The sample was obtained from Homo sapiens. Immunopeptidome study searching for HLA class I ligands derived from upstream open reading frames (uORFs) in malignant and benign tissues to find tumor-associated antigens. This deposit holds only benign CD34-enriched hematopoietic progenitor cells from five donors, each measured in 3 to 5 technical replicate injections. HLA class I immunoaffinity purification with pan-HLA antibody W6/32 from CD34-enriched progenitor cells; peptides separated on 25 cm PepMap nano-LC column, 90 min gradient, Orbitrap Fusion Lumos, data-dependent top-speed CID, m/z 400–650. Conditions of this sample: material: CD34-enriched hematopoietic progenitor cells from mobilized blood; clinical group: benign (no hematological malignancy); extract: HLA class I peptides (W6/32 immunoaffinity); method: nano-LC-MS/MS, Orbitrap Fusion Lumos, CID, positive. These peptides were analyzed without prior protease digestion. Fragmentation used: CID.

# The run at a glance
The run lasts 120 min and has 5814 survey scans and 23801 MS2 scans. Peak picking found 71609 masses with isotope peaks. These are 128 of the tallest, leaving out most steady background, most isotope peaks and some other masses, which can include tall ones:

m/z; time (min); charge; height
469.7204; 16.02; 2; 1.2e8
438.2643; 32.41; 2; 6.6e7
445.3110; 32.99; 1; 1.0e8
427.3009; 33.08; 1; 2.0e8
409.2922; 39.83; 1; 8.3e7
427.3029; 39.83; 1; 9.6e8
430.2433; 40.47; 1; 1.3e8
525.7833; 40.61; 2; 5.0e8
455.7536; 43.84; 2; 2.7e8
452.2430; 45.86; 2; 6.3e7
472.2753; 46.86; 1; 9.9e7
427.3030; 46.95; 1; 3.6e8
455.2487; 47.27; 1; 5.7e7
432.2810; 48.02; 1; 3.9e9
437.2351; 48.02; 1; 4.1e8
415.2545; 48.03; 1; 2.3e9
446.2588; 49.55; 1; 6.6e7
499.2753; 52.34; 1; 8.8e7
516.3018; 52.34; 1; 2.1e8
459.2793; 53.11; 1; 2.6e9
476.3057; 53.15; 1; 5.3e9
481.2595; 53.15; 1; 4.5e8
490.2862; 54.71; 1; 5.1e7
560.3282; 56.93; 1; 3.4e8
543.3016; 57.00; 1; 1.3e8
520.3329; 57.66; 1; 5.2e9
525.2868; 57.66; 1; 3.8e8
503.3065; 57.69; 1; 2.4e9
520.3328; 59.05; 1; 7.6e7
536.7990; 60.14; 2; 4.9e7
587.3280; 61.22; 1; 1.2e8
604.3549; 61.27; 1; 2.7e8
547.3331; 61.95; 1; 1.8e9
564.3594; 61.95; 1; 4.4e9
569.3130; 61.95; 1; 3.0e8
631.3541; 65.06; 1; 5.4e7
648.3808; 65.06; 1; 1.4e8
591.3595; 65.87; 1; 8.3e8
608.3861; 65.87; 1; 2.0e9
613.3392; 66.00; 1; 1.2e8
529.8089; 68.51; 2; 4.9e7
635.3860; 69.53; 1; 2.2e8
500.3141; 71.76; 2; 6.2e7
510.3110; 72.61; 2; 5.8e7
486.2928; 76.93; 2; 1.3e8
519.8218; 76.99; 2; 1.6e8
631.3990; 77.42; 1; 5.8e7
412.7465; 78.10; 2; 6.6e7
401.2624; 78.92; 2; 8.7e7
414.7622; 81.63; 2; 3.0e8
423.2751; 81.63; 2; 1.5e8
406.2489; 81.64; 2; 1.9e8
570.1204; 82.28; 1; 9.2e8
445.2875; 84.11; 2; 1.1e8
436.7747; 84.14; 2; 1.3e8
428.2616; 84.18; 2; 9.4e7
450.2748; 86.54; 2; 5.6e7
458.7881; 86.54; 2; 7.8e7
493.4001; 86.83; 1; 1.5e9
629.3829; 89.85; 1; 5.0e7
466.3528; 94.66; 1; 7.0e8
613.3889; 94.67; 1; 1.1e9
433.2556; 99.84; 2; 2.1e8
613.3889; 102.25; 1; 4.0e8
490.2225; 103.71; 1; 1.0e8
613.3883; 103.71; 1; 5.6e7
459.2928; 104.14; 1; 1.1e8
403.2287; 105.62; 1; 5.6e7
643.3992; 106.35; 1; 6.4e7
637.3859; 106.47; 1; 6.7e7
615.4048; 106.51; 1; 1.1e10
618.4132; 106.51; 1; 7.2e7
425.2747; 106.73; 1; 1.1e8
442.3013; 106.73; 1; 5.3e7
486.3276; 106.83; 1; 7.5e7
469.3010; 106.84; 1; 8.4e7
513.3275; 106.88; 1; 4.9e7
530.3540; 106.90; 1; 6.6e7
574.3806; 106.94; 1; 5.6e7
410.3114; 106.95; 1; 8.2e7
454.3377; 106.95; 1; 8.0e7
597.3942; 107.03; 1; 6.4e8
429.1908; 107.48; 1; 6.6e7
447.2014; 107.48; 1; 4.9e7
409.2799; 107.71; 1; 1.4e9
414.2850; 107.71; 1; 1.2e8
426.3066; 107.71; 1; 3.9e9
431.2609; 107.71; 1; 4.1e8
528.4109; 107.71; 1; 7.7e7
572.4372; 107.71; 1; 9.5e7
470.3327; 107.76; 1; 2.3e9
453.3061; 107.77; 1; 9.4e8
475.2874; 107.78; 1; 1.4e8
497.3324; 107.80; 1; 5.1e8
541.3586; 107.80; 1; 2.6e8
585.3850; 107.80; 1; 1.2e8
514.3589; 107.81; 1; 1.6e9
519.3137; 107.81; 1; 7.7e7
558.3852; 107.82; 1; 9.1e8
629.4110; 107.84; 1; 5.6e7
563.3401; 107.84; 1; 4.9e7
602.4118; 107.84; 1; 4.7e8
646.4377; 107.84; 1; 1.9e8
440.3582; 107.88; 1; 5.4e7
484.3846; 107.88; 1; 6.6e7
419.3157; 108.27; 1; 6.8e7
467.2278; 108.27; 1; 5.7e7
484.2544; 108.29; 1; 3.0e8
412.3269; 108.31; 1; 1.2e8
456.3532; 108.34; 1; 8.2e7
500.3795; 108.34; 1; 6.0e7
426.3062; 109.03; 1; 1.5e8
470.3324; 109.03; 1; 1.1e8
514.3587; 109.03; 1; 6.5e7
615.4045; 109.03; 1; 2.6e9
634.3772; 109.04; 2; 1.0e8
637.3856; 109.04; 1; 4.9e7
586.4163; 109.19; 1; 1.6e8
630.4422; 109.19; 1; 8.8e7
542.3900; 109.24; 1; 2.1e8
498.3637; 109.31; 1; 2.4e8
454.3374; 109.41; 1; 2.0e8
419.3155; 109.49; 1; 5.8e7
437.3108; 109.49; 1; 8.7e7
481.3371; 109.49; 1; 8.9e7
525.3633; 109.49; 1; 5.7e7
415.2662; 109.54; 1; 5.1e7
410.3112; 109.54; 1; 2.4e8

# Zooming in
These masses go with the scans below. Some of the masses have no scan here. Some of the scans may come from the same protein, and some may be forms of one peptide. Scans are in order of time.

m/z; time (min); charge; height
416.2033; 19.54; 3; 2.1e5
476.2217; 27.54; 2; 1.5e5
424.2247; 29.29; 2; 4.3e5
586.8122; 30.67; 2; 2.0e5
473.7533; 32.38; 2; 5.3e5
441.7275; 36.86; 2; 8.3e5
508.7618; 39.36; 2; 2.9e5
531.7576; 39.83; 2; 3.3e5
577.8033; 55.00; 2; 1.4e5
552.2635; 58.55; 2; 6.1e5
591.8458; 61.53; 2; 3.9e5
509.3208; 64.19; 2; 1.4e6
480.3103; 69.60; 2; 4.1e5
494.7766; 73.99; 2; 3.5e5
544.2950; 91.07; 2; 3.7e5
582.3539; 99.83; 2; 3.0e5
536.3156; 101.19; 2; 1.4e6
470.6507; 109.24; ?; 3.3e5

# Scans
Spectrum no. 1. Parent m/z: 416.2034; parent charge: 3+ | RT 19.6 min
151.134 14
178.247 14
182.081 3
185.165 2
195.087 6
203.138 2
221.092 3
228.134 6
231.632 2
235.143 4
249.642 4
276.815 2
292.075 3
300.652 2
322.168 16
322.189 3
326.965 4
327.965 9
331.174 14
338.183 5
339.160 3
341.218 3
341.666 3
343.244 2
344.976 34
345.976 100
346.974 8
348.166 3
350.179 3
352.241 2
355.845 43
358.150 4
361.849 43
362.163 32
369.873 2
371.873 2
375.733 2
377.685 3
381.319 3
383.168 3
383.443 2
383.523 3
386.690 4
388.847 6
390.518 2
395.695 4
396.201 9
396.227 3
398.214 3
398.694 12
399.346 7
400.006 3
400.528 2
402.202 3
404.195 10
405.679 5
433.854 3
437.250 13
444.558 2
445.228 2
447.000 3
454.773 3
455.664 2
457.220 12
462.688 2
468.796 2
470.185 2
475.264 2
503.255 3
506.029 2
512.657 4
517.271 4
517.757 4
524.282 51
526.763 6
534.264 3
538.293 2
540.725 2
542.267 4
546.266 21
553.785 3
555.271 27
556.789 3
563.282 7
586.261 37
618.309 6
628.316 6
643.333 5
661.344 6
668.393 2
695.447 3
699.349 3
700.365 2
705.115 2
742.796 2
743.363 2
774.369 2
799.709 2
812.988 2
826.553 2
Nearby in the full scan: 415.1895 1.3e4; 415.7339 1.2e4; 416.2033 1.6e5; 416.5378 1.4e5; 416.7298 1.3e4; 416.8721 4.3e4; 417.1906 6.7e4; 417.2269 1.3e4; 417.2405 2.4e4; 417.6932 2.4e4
Fragment assignments:
m/z 182.081: y_1 +Y
m/z 338.183: y_2 +R
m/z 437.250: y_3 +V
m/z 524.282: y_4 +S
m/z 661.344: y_5 +H
m/z 331.174: y_5++
m/z 395.695: y_6++ +E
m/z 445.228: y_7++ +V
m/z 526.763: y_8++ +Y
m/z 555.271: y_9++ +G
m/z 195.087: b_2 +HG
m/z 358.150: b_3 +Y
m/z 457.220: b_4 +V
m/z 586.261: b_5 +E
m/z 362.163: b_6++ +H
m/z 405.679: b_7++ +S
m/z 643.333: y_5-H2O
m/z 322.168: y_5-H2O++
m/z 386.690: y_6-H2O++
m/z 517.757: y_8-H2O++
m/z 546.266: y_9-H2O++
Match: HGYVEHSVRY (0.99)
Protein: Haptoglobin (HP, P00738)

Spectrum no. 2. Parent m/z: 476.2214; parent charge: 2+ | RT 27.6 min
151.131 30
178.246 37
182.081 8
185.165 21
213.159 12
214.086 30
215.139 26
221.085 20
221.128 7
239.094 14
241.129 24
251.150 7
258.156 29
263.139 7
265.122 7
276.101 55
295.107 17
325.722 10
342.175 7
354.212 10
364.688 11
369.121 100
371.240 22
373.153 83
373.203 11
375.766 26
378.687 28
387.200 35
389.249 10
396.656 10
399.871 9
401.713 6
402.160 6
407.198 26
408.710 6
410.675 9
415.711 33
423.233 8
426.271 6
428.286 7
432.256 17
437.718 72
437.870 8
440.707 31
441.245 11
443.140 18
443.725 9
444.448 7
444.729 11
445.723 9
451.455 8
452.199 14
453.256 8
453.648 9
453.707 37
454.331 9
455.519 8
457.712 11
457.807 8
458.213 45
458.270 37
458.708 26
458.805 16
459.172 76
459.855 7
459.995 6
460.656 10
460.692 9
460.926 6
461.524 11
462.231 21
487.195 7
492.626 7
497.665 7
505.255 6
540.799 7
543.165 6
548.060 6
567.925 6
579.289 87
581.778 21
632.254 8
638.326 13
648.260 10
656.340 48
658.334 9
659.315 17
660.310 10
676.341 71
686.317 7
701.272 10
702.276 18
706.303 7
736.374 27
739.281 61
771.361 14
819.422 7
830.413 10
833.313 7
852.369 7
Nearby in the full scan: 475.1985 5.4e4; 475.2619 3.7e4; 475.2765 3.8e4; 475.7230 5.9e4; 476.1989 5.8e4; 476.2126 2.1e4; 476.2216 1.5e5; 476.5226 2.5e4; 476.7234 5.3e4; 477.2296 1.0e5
Fragment assignments:
m/z 276.101: y_3 +PGC
m/z 373.153: y_4 +P
m/z 487.195: y_5 +N
m/z 739.281: y_7 +DH
m/z 852.369: y_8 +L
m/z 213.159: b_2 +VL
m/z 579.289: b_5 +DHN
m/z 676.341: b_6 +P
m/z 387.200: b_7++ +P
m/z 830.413: b_8 +G
m/z 415.711: b_8++
m/z 658.334: b_6-H2O
m/z 659.315: b_6-NH3
m/z 378.687: b_7-NH3++
m/z 407.198: b_8-NH3++
m/z 185.165: a_2
Match: VLDHNPPGC (0.99)
Protein: Mitotic spindle assembly checkpoint protein MAD2B (MAD2L2, Q9UI95)

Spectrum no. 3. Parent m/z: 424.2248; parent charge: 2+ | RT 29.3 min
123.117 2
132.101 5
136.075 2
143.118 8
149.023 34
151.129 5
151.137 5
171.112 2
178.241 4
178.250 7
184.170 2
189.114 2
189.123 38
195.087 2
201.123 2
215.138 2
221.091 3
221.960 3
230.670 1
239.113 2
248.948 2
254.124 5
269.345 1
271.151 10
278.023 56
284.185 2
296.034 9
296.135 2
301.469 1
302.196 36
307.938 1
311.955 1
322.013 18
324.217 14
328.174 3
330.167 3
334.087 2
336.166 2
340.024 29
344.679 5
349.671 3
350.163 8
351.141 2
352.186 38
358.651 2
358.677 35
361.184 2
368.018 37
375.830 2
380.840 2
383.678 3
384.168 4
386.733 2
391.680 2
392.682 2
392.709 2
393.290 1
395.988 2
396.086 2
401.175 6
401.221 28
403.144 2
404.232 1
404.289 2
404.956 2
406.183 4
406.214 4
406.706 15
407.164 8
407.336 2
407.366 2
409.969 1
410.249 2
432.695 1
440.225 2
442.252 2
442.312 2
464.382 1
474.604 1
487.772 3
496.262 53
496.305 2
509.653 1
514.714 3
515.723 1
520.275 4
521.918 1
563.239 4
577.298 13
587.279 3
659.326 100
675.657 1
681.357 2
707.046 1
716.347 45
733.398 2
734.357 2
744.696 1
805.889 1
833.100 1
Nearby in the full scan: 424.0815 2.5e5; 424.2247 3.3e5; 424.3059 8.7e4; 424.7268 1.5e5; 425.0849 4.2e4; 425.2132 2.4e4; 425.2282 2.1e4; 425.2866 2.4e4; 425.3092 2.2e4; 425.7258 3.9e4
Fragment assignments:
m/z 132.101: y_1 +L
m/z 189.123: y_2 +G
m/z 352.186: y_3 +Y
m/z 520.275: y_5 +PA
m/z 577.298: y_6 +G
m/z 733.398: y_7 +R
m/z 271.151: b_2 +NR
m/z 328.174: b_3 +G
m/z 496.262: b_5 +PA
m/z 659.326: b_6 +Y
m/z 330.167: b_6++
m/z 716.347: b_7 +G
m/z 358.677: b_7++
m/z 171.112: y_2-H2O
m/z 254.124: b_2-NH3
m/z 349.671: b_7-H2O++
m/z 350.163: b_7-NH3++
m/z 221.091: YG internal
m/z 136.075: immonium Y
Match: NRGPAYGL (0.99)
Protein: Transgelin-2 (TAGLN2, P37802) (or a close relative)

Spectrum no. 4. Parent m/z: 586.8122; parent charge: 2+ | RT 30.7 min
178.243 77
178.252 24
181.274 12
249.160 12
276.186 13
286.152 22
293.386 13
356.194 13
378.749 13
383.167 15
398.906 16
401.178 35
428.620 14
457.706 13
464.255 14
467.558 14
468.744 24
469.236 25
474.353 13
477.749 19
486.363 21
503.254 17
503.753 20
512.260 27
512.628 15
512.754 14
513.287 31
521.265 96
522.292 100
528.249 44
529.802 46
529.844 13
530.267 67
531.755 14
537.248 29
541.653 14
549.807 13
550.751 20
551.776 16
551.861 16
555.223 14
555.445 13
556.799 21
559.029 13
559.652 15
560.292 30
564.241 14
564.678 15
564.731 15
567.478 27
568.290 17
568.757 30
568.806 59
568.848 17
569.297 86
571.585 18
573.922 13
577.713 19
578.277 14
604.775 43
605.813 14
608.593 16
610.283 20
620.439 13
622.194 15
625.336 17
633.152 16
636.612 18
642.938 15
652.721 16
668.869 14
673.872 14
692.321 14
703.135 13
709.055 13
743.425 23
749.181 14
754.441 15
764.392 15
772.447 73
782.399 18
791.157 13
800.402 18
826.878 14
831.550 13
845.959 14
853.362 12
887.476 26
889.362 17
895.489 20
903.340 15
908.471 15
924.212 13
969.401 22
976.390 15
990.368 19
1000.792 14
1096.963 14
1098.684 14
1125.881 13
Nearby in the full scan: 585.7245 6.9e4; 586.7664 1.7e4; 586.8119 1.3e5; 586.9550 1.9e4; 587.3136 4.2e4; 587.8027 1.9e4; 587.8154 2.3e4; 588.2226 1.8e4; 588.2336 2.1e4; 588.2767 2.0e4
Fragment assignments:
m/z 356.194: y_3 +HSL
m/z 772.447: y_6 +RLF
m/z 887.476: y_7 +D
m/z 522.292: y_8++ +R
m/z 286.152: b_2 +ER
m/z 401.178: b_3 +D
m/z 477.749: b_7++
m/z 521.265: b_8++ +S
m/z 754.441: y_6-H2O
m/z 513.287: y_8-H2O++
m/z 383.167: b_3-H2O
m/z 800.402: b_6-NH3
m/z 468.744: b_7-H2O++
m/z 469.236: b_7-NH3++
m/z 512.260: b_8-H2O++
m/z 512.754: b_8-NH3++
Match: ERDRLFHSL (0.99)
Protein: Protein Hook homolog 3 (HOOK3, Q86VS8)

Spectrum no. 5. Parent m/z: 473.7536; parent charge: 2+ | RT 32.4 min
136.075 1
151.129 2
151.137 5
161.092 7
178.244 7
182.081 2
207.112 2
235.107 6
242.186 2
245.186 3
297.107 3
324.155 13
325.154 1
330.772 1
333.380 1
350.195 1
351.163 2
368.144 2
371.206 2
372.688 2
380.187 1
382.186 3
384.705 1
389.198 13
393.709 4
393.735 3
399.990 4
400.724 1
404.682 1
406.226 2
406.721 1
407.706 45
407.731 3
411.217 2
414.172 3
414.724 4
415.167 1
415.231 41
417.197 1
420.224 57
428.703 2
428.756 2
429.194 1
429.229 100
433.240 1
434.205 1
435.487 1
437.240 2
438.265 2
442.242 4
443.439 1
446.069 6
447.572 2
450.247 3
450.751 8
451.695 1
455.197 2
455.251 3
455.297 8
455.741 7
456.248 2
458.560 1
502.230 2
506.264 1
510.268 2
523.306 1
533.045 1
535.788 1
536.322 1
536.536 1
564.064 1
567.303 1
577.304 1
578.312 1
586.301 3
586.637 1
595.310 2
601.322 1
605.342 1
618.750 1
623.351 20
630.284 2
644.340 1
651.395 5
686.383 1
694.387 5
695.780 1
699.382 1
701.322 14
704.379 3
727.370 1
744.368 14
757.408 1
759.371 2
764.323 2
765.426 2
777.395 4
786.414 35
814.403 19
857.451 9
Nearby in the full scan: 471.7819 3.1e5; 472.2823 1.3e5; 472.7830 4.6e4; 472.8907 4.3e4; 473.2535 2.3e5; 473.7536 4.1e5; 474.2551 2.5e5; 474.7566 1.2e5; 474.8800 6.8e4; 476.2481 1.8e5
Fragment assignments:
m/z 161.092: y_2 +AA
m/z 324.155: y_3 +Y
m/z 437.240: y_4 +I
m/z 595.310: y_6 +SA
m/z 510.268: b_5
m/z 623.351: b_6 +I
m/z 786.414: b_7 +Y
m/z 393.709: b_7++
m/z 857.451: b_8 +A
m/z 429.229: b_8++
m/z 577.304: y_6-H2O
m/z 605.342: b_6-H2O
m/z 384.705: b_7-H2O++
m/z 420.224: b_8-H2O++
m/z 207.112: YA-CO internal
m/z 235.107: YA internal
m/z 136.075: immonium Y
Match: TLHSAIYAA (0.99)
Protein: Alpha-adducin (ADD1, P35611)

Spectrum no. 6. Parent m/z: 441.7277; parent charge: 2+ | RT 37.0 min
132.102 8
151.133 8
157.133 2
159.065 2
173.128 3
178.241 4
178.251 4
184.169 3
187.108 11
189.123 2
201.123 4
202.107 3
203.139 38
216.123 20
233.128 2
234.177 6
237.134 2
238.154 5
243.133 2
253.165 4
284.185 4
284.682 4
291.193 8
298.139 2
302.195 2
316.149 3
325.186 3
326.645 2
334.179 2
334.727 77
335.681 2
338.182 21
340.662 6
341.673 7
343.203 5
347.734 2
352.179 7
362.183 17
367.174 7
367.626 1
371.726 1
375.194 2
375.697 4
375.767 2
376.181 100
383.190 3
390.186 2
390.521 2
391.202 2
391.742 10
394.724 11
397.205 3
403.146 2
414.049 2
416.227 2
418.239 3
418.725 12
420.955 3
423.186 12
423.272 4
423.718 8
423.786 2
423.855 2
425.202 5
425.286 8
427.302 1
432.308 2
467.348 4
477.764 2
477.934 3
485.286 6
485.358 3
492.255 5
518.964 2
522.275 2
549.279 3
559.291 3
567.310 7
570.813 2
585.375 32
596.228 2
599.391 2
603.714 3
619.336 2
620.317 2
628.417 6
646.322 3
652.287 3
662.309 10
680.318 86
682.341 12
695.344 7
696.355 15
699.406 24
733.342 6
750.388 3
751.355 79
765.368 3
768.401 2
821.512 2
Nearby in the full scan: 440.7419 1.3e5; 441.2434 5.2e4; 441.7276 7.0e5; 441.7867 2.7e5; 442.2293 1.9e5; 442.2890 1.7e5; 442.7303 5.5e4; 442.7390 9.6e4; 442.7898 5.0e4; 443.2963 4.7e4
Fragment assignments:
m/z 132.102: y_1 +L
m/z 203.139: y_2 +A
m/z 334.179: y_3 +M
m/z 391.202: y_4 +G
m/z 559.291: y_6 +PA
m/z 646.322: y_7 +S
m/z 237.134: b_2 +VH
m/z 492.255: b_5 +SPA
m/z 549.279: b_6 +G
m/z 680.318: b_7 +M
m/z 340.662: b_7++
m/z 751.355: b_8 +A
m/z 376.181: b_8++
m/z 765.368: y_8-H2O
m/z 383.190: y_8-H2O++
m/z 202.107: b_4-H2O++
m/z 662.309: b_7-H2O
m/z 733.342: b_8-H2O
m/z 367.174: b_8-H2O++
Match: VHSPAGMAL (0.99)
Protein: Protein SLC31A2 (SLC31A2, O15432)

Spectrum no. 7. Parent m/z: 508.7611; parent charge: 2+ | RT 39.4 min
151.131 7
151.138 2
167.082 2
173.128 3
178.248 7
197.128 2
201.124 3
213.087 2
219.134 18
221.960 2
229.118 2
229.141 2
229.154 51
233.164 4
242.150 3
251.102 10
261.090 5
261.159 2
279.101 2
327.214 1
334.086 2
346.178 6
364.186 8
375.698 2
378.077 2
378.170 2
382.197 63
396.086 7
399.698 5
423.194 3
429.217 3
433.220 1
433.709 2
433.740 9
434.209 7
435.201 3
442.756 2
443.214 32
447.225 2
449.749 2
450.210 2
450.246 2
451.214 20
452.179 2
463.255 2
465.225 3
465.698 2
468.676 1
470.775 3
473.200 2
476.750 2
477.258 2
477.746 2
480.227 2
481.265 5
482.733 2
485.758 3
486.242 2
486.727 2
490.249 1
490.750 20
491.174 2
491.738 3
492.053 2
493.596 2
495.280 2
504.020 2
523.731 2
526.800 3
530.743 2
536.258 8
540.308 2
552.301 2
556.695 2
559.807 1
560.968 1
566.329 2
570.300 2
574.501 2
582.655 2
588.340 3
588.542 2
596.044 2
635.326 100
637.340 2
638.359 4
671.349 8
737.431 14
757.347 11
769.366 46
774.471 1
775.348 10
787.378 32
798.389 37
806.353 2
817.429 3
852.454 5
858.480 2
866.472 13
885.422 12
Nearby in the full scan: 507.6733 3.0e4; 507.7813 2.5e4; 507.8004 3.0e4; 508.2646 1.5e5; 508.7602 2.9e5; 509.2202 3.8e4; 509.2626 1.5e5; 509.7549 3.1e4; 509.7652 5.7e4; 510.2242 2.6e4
Fragment assignments:
m/z 219.134: y_2 +SI
m/z 382.197: y_3 +Y
m/z 481.265: y_4 +V
m/z 552.301: y_5 +A
m/z 465.225: b_4
m/z 536.258: b_5 +A
m/z 635.326: b_6 +V
m/z 798.389: b_7 +Y
m/z 399.698: b_7++
m/z 885.422: b_8 +S
m/z 443.214: b_8++
m/z 201.124: y_2-H2O
m/z 364.186: y_3-H2O
m/z 463.255: y_4-H2O
m/z 434.209: b_8-H2O++
m/z 251.102: YS internal
Match: NHNVAVYSI (0.98)
Protein: Protein phosphatase 1L (PPM1L, Q5SGD2)
Probably co-isolated: NRDLATPVM [z=2] - y_3 346.178, y_4 447.225, b_5 570.300, b_6 671.349

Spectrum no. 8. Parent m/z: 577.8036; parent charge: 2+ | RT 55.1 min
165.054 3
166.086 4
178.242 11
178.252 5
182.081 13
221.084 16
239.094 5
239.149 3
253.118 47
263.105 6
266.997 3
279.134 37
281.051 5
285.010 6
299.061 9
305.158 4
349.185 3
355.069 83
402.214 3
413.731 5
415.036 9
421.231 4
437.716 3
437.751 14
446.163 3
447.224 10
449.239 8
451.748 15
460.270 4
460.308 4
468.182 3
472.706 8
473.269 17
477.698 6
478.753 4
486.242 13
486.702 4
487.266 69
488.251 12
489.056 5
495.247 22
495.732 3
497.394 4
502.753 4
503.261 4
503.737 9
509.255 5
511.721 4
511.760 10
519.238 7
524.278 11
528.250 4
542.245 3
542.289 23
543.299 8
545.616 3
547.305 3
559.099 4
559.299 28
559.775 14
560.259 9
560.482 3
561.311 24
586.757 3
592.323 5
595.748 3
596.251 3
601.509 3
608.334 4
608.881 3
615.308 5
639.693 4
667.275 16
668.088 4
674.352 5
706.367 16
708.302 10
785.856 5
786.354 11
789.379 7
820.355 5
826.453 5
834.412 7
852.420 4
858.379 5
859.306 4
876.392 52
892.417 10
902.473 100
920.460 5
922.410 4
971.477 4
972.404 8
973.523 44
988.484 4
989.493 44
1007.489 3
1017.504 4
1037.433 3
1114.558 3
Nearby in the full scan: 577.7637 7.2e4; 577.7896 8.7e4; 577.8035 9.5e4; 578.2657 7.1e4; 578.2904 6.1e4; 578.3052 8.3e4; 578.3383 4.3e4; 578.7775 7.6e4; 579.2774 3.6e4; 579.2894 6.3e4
Fragment assignments:
m/z 182.081: y_1 +Y
m/z 253.118: y_2 +A
m/z 449.239: y_4 +PV
m/z 592.323: b_5
m/z 706.367: b_6 +N
m/z 402.214: b_7++ +P
m/z 451.748: b_8++ +V
m/z 973.523: b_9 +A
m/z 487.266: b_9++
m/z 478.753: b_9-NH3++
m/z 559.299: PHPIN internal
Match: FPHPINPVAY (0.95)
Protein: Zinc finger protein GLI2 (GLI2, P10070)

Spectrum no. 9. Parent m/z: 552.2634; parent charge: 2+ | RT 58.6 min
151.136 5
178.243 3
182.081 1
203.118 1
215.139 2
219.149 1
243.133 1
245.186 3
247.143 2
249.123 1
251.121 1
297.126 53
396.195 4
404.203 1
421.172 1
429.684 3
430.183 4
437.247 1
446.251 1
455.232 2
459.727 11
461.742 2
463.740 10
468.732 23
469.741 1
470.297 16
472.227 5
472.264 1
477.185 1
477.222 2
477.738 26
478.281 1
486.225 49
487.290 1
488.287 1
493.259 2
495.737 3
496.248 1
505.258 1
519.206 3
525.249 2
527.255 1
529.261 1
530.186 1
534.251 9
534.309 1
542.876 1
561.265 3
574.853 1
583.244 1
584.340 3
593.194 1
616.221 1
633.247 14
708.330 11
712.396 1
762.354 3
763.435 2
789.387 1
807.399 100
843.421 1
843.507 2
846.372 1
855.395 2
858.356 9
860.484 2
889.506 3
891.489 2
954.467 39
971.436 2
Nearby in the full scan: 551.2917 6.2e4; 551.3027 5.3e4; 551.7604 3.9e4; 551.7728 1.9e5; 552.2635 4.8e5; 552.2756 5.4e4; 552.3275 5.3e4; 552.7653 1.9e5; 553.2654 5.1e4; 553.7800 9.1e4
Fragment assignments:
m/z 297.126: y_2 +FM
m/z 396.195: y_3 +V
m/z 846.372: y_7
m/z 561.265: b_5
m/z 708.330: b_6 +F
m/z 807.399: b_7 +V
m/z 404.203: b_7++
m/z 954.467: b_8 +F
m/z 477.738: b_8++
m/z 525.249: y_4-H2O
m/z 789.387: b_7-H2O
m/z 468.732: b_8-H2O++
m/z 219.149: FV-CO internal
m/z 247.143: FV internal
m/z 249.123: TF internal
Match: TRDSTFVFM (0.99)
Protein: F-box only protein 11 (FBXO11, Q86XK2)

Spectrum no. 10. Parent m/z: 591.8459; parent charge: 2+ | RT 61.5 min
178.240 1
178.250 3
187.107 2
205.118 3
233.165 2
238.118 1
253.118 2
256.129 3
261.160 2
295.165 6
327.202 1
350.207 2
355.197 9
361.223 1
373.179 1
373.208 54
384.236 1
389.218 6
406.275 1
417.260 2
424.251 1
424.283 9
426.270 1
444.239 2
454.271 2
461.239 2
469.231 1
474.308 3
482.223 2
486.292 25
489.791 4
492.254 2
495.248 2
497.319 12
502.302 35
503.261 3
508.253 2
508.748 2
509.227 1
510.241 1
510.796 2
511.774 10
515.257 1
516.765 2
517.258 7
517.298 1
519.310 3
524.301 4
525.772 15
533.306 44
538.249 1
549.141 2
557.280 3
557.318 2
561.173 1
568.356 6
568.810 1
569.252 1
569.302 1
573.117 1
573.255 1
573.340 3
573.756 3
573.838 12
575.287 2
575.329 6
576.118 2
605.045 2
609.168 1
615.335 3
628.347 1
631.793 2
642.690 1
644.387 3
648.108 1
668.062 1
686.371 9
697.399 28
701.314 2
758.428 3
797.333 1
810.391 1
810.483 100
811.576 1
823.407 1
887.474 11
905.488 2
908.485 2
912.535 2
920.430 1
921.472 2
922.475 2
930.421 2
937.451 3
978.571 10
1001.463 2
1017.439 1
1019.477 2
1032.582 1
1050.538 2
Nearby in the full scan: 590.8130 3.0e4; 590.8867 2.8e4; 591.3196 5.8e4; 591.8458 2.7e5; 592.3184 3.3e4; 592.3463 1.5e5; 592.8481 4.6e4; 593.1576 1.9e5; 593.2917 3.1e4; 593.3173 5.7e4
Fragment assignments:
m/z 205.118: y_2 +SV
m/z 373.208: y_4 +PA
m/z 486.292: y_5 +L
m/z 615.335: y_6 +E
m/z 686.371: y_7 +A
m/z 912.535: y_9 +LL
m/z 384.236: b_3 +NRL
m/z 497.319: b_4 +L
m/z 568.356: b_5 +A
m/z 697.399: b_6 +E
m/z 810.483: b_7 +L
m/z 454.271: b_8++ +P
m/z 978.571: b_9 +A
m/z 489.791: b_9++
m/z 533.306: b_10++ +S
m/z 187.107: y_2-H2O
m/z 355.197: y_4-H2O
m/z 524.301: b_10-H2O++
m/z 238.118: PAS-H2O internal
m/z 256.129: PAS internal
Match: NRLLAELPASV (0.99)
Protein: Flotillin-2 (FLOT2, Q14254)
Probably co-isolated: FLRNINEYL [z=2] - b_2 261.160, y_2 295.165, b_3 417.260, y_4 538.249, b_5 644.387, b_6 758.428, b_7 887.474, y_7 921.472, b_8 1050.538

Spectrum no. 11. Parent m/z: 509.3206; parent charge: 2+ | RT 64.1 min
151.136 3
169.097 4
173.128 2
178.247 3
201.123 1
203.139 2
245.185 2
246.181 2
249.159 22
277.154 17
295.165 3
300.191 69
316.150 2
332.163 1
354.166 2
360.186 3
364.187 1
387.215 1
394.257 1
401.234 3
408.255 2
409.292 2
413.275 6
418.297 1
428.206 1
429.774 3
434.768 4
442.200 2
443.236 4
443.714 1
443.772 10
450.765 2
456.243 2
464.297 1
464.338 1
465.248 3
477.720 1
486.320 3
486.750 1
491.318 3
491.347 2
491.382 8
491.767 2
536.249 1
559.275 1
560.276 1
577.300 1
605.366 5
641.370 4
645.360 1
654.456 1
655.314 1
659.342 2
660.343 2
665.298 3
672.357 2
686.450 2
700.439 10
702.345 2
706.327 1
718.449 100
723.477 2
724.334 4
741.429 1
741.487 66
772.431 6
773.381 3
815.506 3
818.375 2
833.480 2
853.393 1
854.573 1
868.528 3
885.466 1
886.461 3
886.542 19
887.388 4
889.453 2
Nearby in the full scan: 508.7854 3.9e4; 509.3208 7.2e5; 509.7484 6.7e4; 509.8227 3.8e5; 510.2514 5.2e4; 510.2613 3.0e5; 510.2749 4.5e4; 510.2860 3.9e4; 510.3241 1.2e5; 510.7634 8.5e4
Fragment assignments:
m/z 203.139: y_2 +AL
m/z 300.191: y_3 +P
m/z 413.275: y_4 +I
m/z 654.456: y_6 +KI
m/z 741.487: y_7 +S
m/z 854.573: y_8 +L
m/z 277.154: b_2 +YL
m/z 364.187: b_3 +S
m/z 605.366: b_5 +KI
m/z 718.449: b_6 +I
m/z 815.506: b_7 +P
m/z 408.255: b_7++
m/z 886.542: b_8 +A
m/z 443.772: b_8++
m/z 723.477: y_7-H2O
m/z 700.439: b_6-H2O
m/z 868.528: b_8-H2O
m/z 434.768: b_8-H2O++
m/z 249.159: a_2
m/z 169.097: PA internal
m/z 173.128: LS-CO internal
m/z 201.123: LS internal
Match: YLSKIIPAL (0.99)
Protein: Replication factor C subunit 5 (RFC5, P40937)

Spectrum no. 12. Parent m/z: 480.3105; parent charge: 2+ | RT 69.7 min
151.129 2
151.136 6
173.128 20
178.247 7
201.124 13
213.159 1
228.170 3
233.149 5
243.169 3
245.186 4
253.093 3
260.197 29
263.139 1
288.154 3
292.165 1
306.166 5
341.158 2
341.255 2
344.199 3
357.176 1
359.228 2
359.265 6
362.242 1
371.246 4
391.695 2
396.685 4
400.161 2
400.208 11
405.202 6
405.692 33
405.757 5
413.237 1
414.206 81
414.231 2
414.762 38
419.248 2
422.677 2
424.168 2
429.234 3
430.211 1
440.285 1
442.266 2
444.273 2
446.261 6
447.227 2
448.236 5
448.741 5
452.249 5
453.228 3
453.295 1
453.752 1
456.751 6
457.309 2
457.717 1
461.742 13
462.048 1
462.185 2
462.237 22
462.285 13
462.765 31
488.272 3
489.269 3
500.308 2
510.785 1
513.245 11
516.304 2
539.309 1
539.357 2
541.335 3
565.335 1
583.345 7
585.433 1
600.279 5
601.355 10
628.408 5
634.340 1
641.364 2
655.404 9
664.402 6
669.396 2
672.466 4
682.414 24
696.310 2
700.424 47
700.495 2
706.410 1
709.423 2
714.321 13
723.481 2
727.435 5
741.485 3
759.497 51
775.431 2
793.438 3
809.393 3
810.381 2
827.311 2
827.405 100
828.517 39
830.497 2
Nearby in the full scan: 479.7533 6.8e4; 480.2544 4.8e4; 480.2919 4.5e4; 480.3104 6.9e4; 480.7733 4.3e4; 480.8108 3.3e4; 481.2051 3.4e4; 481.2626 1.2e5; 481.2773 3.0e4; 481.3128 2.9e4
Fragment assignments:
m/z 260.197: y_2 +KL
m/z 359.265: y_3 +V
m/z 585.433: y_5 +LL
m/z 672.466: y_6 +S
m/z 759.497: y_7 +S
m/z 201.124: b_2 +SL
m/z 288.154: b_3 +S
m/z 488.272: b_5 +SL
m/z 601.355: b_6 +L
m/z 700.424: b_7 +V
m/z 828.517: b_8 +K
m/z 414.762: b_8++
m/z 243.169: y_2-NH3
m/z 341.255: y_3-H2O
m/z 741.485: y_7-H2O
m/z 371.246: y_7-H2O++
m/z 357.176: b_4-H2O
m/z 583.345: b_6-H2O
m/z 682.414: b_7-H2O
m/z 405.757: b_8-H2O++
m/z 173.128: a_2
Match: SLSSLLVKL (0.99)
Protein: Centrosomal protein of 290 kDa (CEP290, O15078)
Probably co-isolated: DHFLSNLL [z=2] - y_2 245.186, b_2 253.093, y_3 359.228, b_3 400.161, y_4 446.261, b_4 513.245, b_5 600.279, y_6 706.410, b_6 714.321, b_7 827.405

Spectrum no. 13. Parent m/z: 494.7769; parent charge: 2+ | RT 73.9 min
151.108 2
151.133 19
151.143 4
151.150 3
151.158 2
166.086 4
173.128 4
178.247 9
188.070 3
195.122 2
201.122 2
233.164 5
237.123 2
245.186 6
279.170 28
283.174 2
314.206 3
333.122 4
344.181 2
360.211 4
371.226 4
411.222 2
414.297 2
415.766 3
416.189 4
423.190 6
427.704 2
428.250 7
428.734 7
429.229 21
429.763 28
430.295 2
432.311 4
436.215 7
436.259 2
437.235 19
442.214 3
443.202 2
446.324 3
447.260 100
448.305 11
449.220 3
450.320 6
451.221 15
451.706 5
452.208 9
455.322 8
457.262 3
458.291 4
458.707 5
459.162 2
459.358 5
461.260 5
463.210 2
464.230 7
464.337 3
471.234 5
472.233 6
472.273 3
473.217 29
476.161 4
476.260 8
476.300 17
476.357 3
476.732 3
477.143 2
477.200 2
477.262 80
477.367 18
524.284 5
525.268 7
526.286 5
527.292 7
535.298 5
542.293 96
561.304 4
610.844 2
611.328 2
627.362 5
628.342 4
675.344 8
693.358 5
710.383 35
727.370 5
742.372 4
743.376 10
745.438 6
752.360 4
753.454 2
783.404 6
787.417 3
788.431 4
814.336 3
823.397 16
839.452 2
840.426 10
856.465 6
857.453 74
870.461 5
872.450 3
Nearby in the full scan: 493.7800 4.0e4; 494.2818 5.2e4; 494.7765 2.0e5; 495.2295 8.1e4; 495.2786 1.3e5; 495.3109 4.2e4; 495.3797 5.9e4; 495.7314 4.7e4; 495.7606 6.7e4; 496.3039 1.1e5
Fragment assignments:
m/z 279.170: y_2 +FI
m/z 447.260: y_4 +PA
m/z 561.304: y_5 +N
m/z 675.344: y_6 +N
m/z 788.431: y_7 +I
m/z 201.122: b_2 +SL
m/z 314.206: b_3 +I
m/z 428.250: b_4 +N
m/z 542.293: b_5 +N
m/z 710.383: b_7 +PA
m/z 857.453: b_8 +F
m/z 411.222: b_4-NH3
m/z 524.284: b_5-H2O
m/z 525.268: b_5-NH3
m/z 693.358: b_7-NH3
m/z 840.426: b_8-NH3
m/z 173.128: a_2
Match: SLINNPAFI (0.99)
Protein: Small glutamine-rich tetratricopeptide repeat-containing protein beta (SGTB, Q96EQ0)

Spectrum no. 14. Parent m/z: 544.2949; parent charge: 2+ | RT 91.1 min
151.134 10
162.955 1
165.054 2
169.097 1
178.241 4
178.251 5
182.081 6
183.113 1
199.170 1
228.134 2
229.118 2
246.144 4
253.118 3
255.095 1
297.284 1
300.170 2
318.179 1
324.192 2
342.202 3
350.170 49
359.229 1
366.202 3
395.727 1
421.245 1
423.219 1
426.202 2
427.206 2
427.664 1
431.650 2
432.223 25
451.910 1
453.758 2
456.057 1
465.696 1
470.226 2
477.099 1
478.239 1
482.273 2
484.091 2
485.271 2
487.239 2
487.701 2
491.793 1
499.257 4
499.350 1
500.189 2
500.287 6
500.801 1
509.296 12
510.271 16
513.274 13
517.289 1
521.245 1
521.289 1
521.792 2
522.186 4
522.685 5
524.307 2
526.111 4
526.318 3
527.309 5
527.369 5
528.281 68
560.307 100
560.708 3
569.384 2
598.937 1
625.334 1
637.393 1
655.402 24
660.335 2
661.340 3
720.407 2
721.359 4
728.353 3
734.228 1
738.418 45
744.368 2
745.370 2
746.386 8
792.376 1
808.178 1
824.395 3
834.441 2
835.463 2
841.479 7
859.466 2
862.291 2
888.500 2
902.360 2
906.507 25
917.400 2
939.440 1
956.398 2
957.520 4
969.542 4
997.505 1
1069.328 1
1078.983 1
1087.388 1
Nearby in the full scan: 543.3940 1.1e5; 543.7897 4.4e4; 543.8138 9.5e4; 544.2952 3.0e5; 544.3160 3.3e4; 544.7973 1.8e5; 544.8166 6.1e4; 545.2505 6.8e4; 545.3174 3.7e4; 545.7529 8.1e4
Fragment assignments:
m/z 182.081: y_1 +Y
m/z 253.118: y_2 +A
m/z 350.170: y_3 +P
m/z 560.307: y_5 +PL
m/z 746.386: y_6 +W
m/z 859.466: y_7 +L
m/z 229.118: b_2 +EV
m/z 342.202: b_3 +L
m/z 528.281: b_4 +W
m/z 625.334: b_5 +P
m/z 738.418: b_6 +L
m/z 835.463: b_7 +P
m/z 906.507: b_8 +A
m/z 324.192: b_3-H2O
m/z 510.271: b_4-H2O
m/z 720.407: b_6-H2O
m/z 888.500: b_8-H2O
m/z 500.287: a_4
m/z 169.097: PA internal
m/z 300.170: LW internal
Match: EVLWPLPAY (0.99)
Protein: Dolichol-phosphate mannosyltransferase subunit 3 (DPM3, Q9P2X0)

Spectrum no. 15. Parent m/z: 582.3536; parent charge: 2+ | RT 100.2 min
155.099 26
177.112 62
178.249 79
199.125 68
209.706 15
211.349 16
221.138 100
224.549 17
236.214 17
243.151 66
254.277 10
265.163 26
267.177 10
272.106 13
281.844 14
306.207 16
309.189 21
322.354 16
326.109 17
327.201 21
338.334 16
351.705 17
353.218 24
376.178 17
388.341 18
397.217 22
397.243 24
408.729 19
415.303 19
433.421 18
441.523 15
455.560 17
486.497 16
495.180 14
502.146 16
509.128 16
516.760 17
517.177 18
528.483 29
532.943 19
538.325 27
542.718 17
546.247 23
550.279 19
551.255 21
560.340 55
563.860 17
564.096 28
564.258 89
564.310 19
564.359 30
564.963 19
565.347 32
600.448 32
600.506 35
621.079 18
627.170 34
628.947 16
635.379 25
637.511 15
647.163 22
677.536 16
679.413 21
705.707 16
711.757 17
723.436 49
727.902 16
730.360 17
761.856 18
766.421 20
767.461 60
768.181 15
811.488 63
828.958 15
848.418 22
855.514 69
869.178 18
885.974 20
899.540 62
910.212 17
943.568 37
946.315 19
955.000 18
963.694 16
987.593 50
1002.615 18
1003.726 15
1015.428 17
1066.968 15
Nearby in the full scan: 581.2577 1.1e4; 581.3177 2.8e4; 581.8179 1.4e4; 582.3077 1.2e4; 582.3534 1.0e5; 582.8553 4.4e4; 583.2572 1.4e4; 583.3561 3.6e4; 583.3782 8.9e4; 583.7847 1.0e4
Fragment assignments: none
Match: unknown

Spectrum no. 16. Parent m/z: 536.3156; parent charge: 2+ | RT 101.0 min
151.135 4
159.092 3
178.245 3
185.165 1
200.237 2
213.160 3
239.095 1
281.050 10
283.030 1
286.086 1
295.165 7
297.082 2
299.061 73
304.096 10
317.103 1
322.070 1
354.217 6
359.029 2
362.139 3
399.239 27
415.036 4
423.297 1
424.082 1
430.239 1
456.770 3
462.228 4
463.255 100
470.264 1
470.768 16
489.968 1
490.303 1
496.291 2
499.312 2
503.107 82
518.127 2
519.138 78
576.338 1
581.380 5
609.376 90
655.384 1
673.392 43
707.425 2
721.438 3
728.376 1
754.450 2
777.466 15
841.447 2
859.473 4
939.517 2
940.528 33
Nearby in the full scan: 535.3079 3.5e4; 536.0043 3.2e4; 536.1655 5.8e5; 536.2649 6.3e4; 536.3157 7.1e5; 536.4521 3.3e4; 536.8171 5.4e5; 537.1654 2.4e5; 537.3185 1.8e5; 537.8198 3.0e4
Fragment assignments:
m/z 295.165: y_2 +YL
m/z 463.255: y_4 +PA
m/z 576.338: y_5 +L
m/z 673.392: y_6 +P
m/z 859.473: y_7 +W
m/z 213.160: b_2 +VL
m/z 399.239: b_3 +W
m/z 496.291: b_4 +P
m/z 609.376: b_5 +L
m/z 777.466: b_7 +PA
m/z 940.528: b_8 +Y
m/z 185.165: a_2
m/z 581.380: a_5
m/z 159.092: immonium W
Match: VLWPLPAYL (0.99)
Protein: Dolichol-phosphate mannosyltransferase subunit 3 (DPM3, Q9P2X0)

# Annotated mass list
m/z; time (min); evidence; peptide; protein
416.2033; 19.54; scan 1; HGYVEHSVRY; HP
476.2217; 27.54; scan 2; VLDHNPPGC; MAD2L2
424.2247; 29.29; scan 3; NRGPAYGL; TAGLN2 (or a close relative)
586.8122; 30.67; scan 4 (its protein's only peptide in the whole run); ERDRLFHSL; HOOK3 (rests on one peptide)
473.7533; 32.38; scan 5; TLHSAIYAA; ADD1
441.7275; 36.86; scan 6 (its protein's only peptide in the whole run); VHSPAGMAL; SLC31A2 (rests on one peptide)
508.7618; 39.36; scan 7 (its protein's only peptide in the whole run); NHNVAVYSI; PPM1L (rests on one peptide)
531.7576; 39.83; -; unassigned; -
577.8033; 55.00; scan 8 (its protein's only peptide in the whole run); FPHPINPVAY; GLI2 (rests on one peptide)
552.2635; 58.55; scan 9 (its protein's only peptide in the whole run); TRDSTFVFM; FBXO11 (rests on one peptide)
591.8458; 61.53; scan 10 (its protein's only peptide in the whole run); NRLLAELPASV; FLOT2 (rests on one peptide)
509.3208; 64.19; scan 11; YLSKIIPAL; RFC5
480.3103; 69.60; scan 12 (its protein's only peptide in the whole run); SLSSLLVKL; CEP290 (rests on one peptide)
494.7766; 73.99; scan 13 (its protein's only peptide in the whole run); SLINNPAFI; SGTB (rests on one peptide)
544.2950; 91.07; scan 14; EVLWPLPAY; DPM3
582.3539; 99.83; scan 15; unassigned; -
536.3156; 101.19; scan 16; VLWPLPAYL; DPM3
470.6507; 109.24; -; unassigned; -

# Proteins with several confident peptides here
- Scans 14 and 16: 2 peptides of Dolichol-phosphate mannosyltransferase subunit 3 (DPM3, Q9P2X0). These scans cover residues 36-45 of its 92 residues.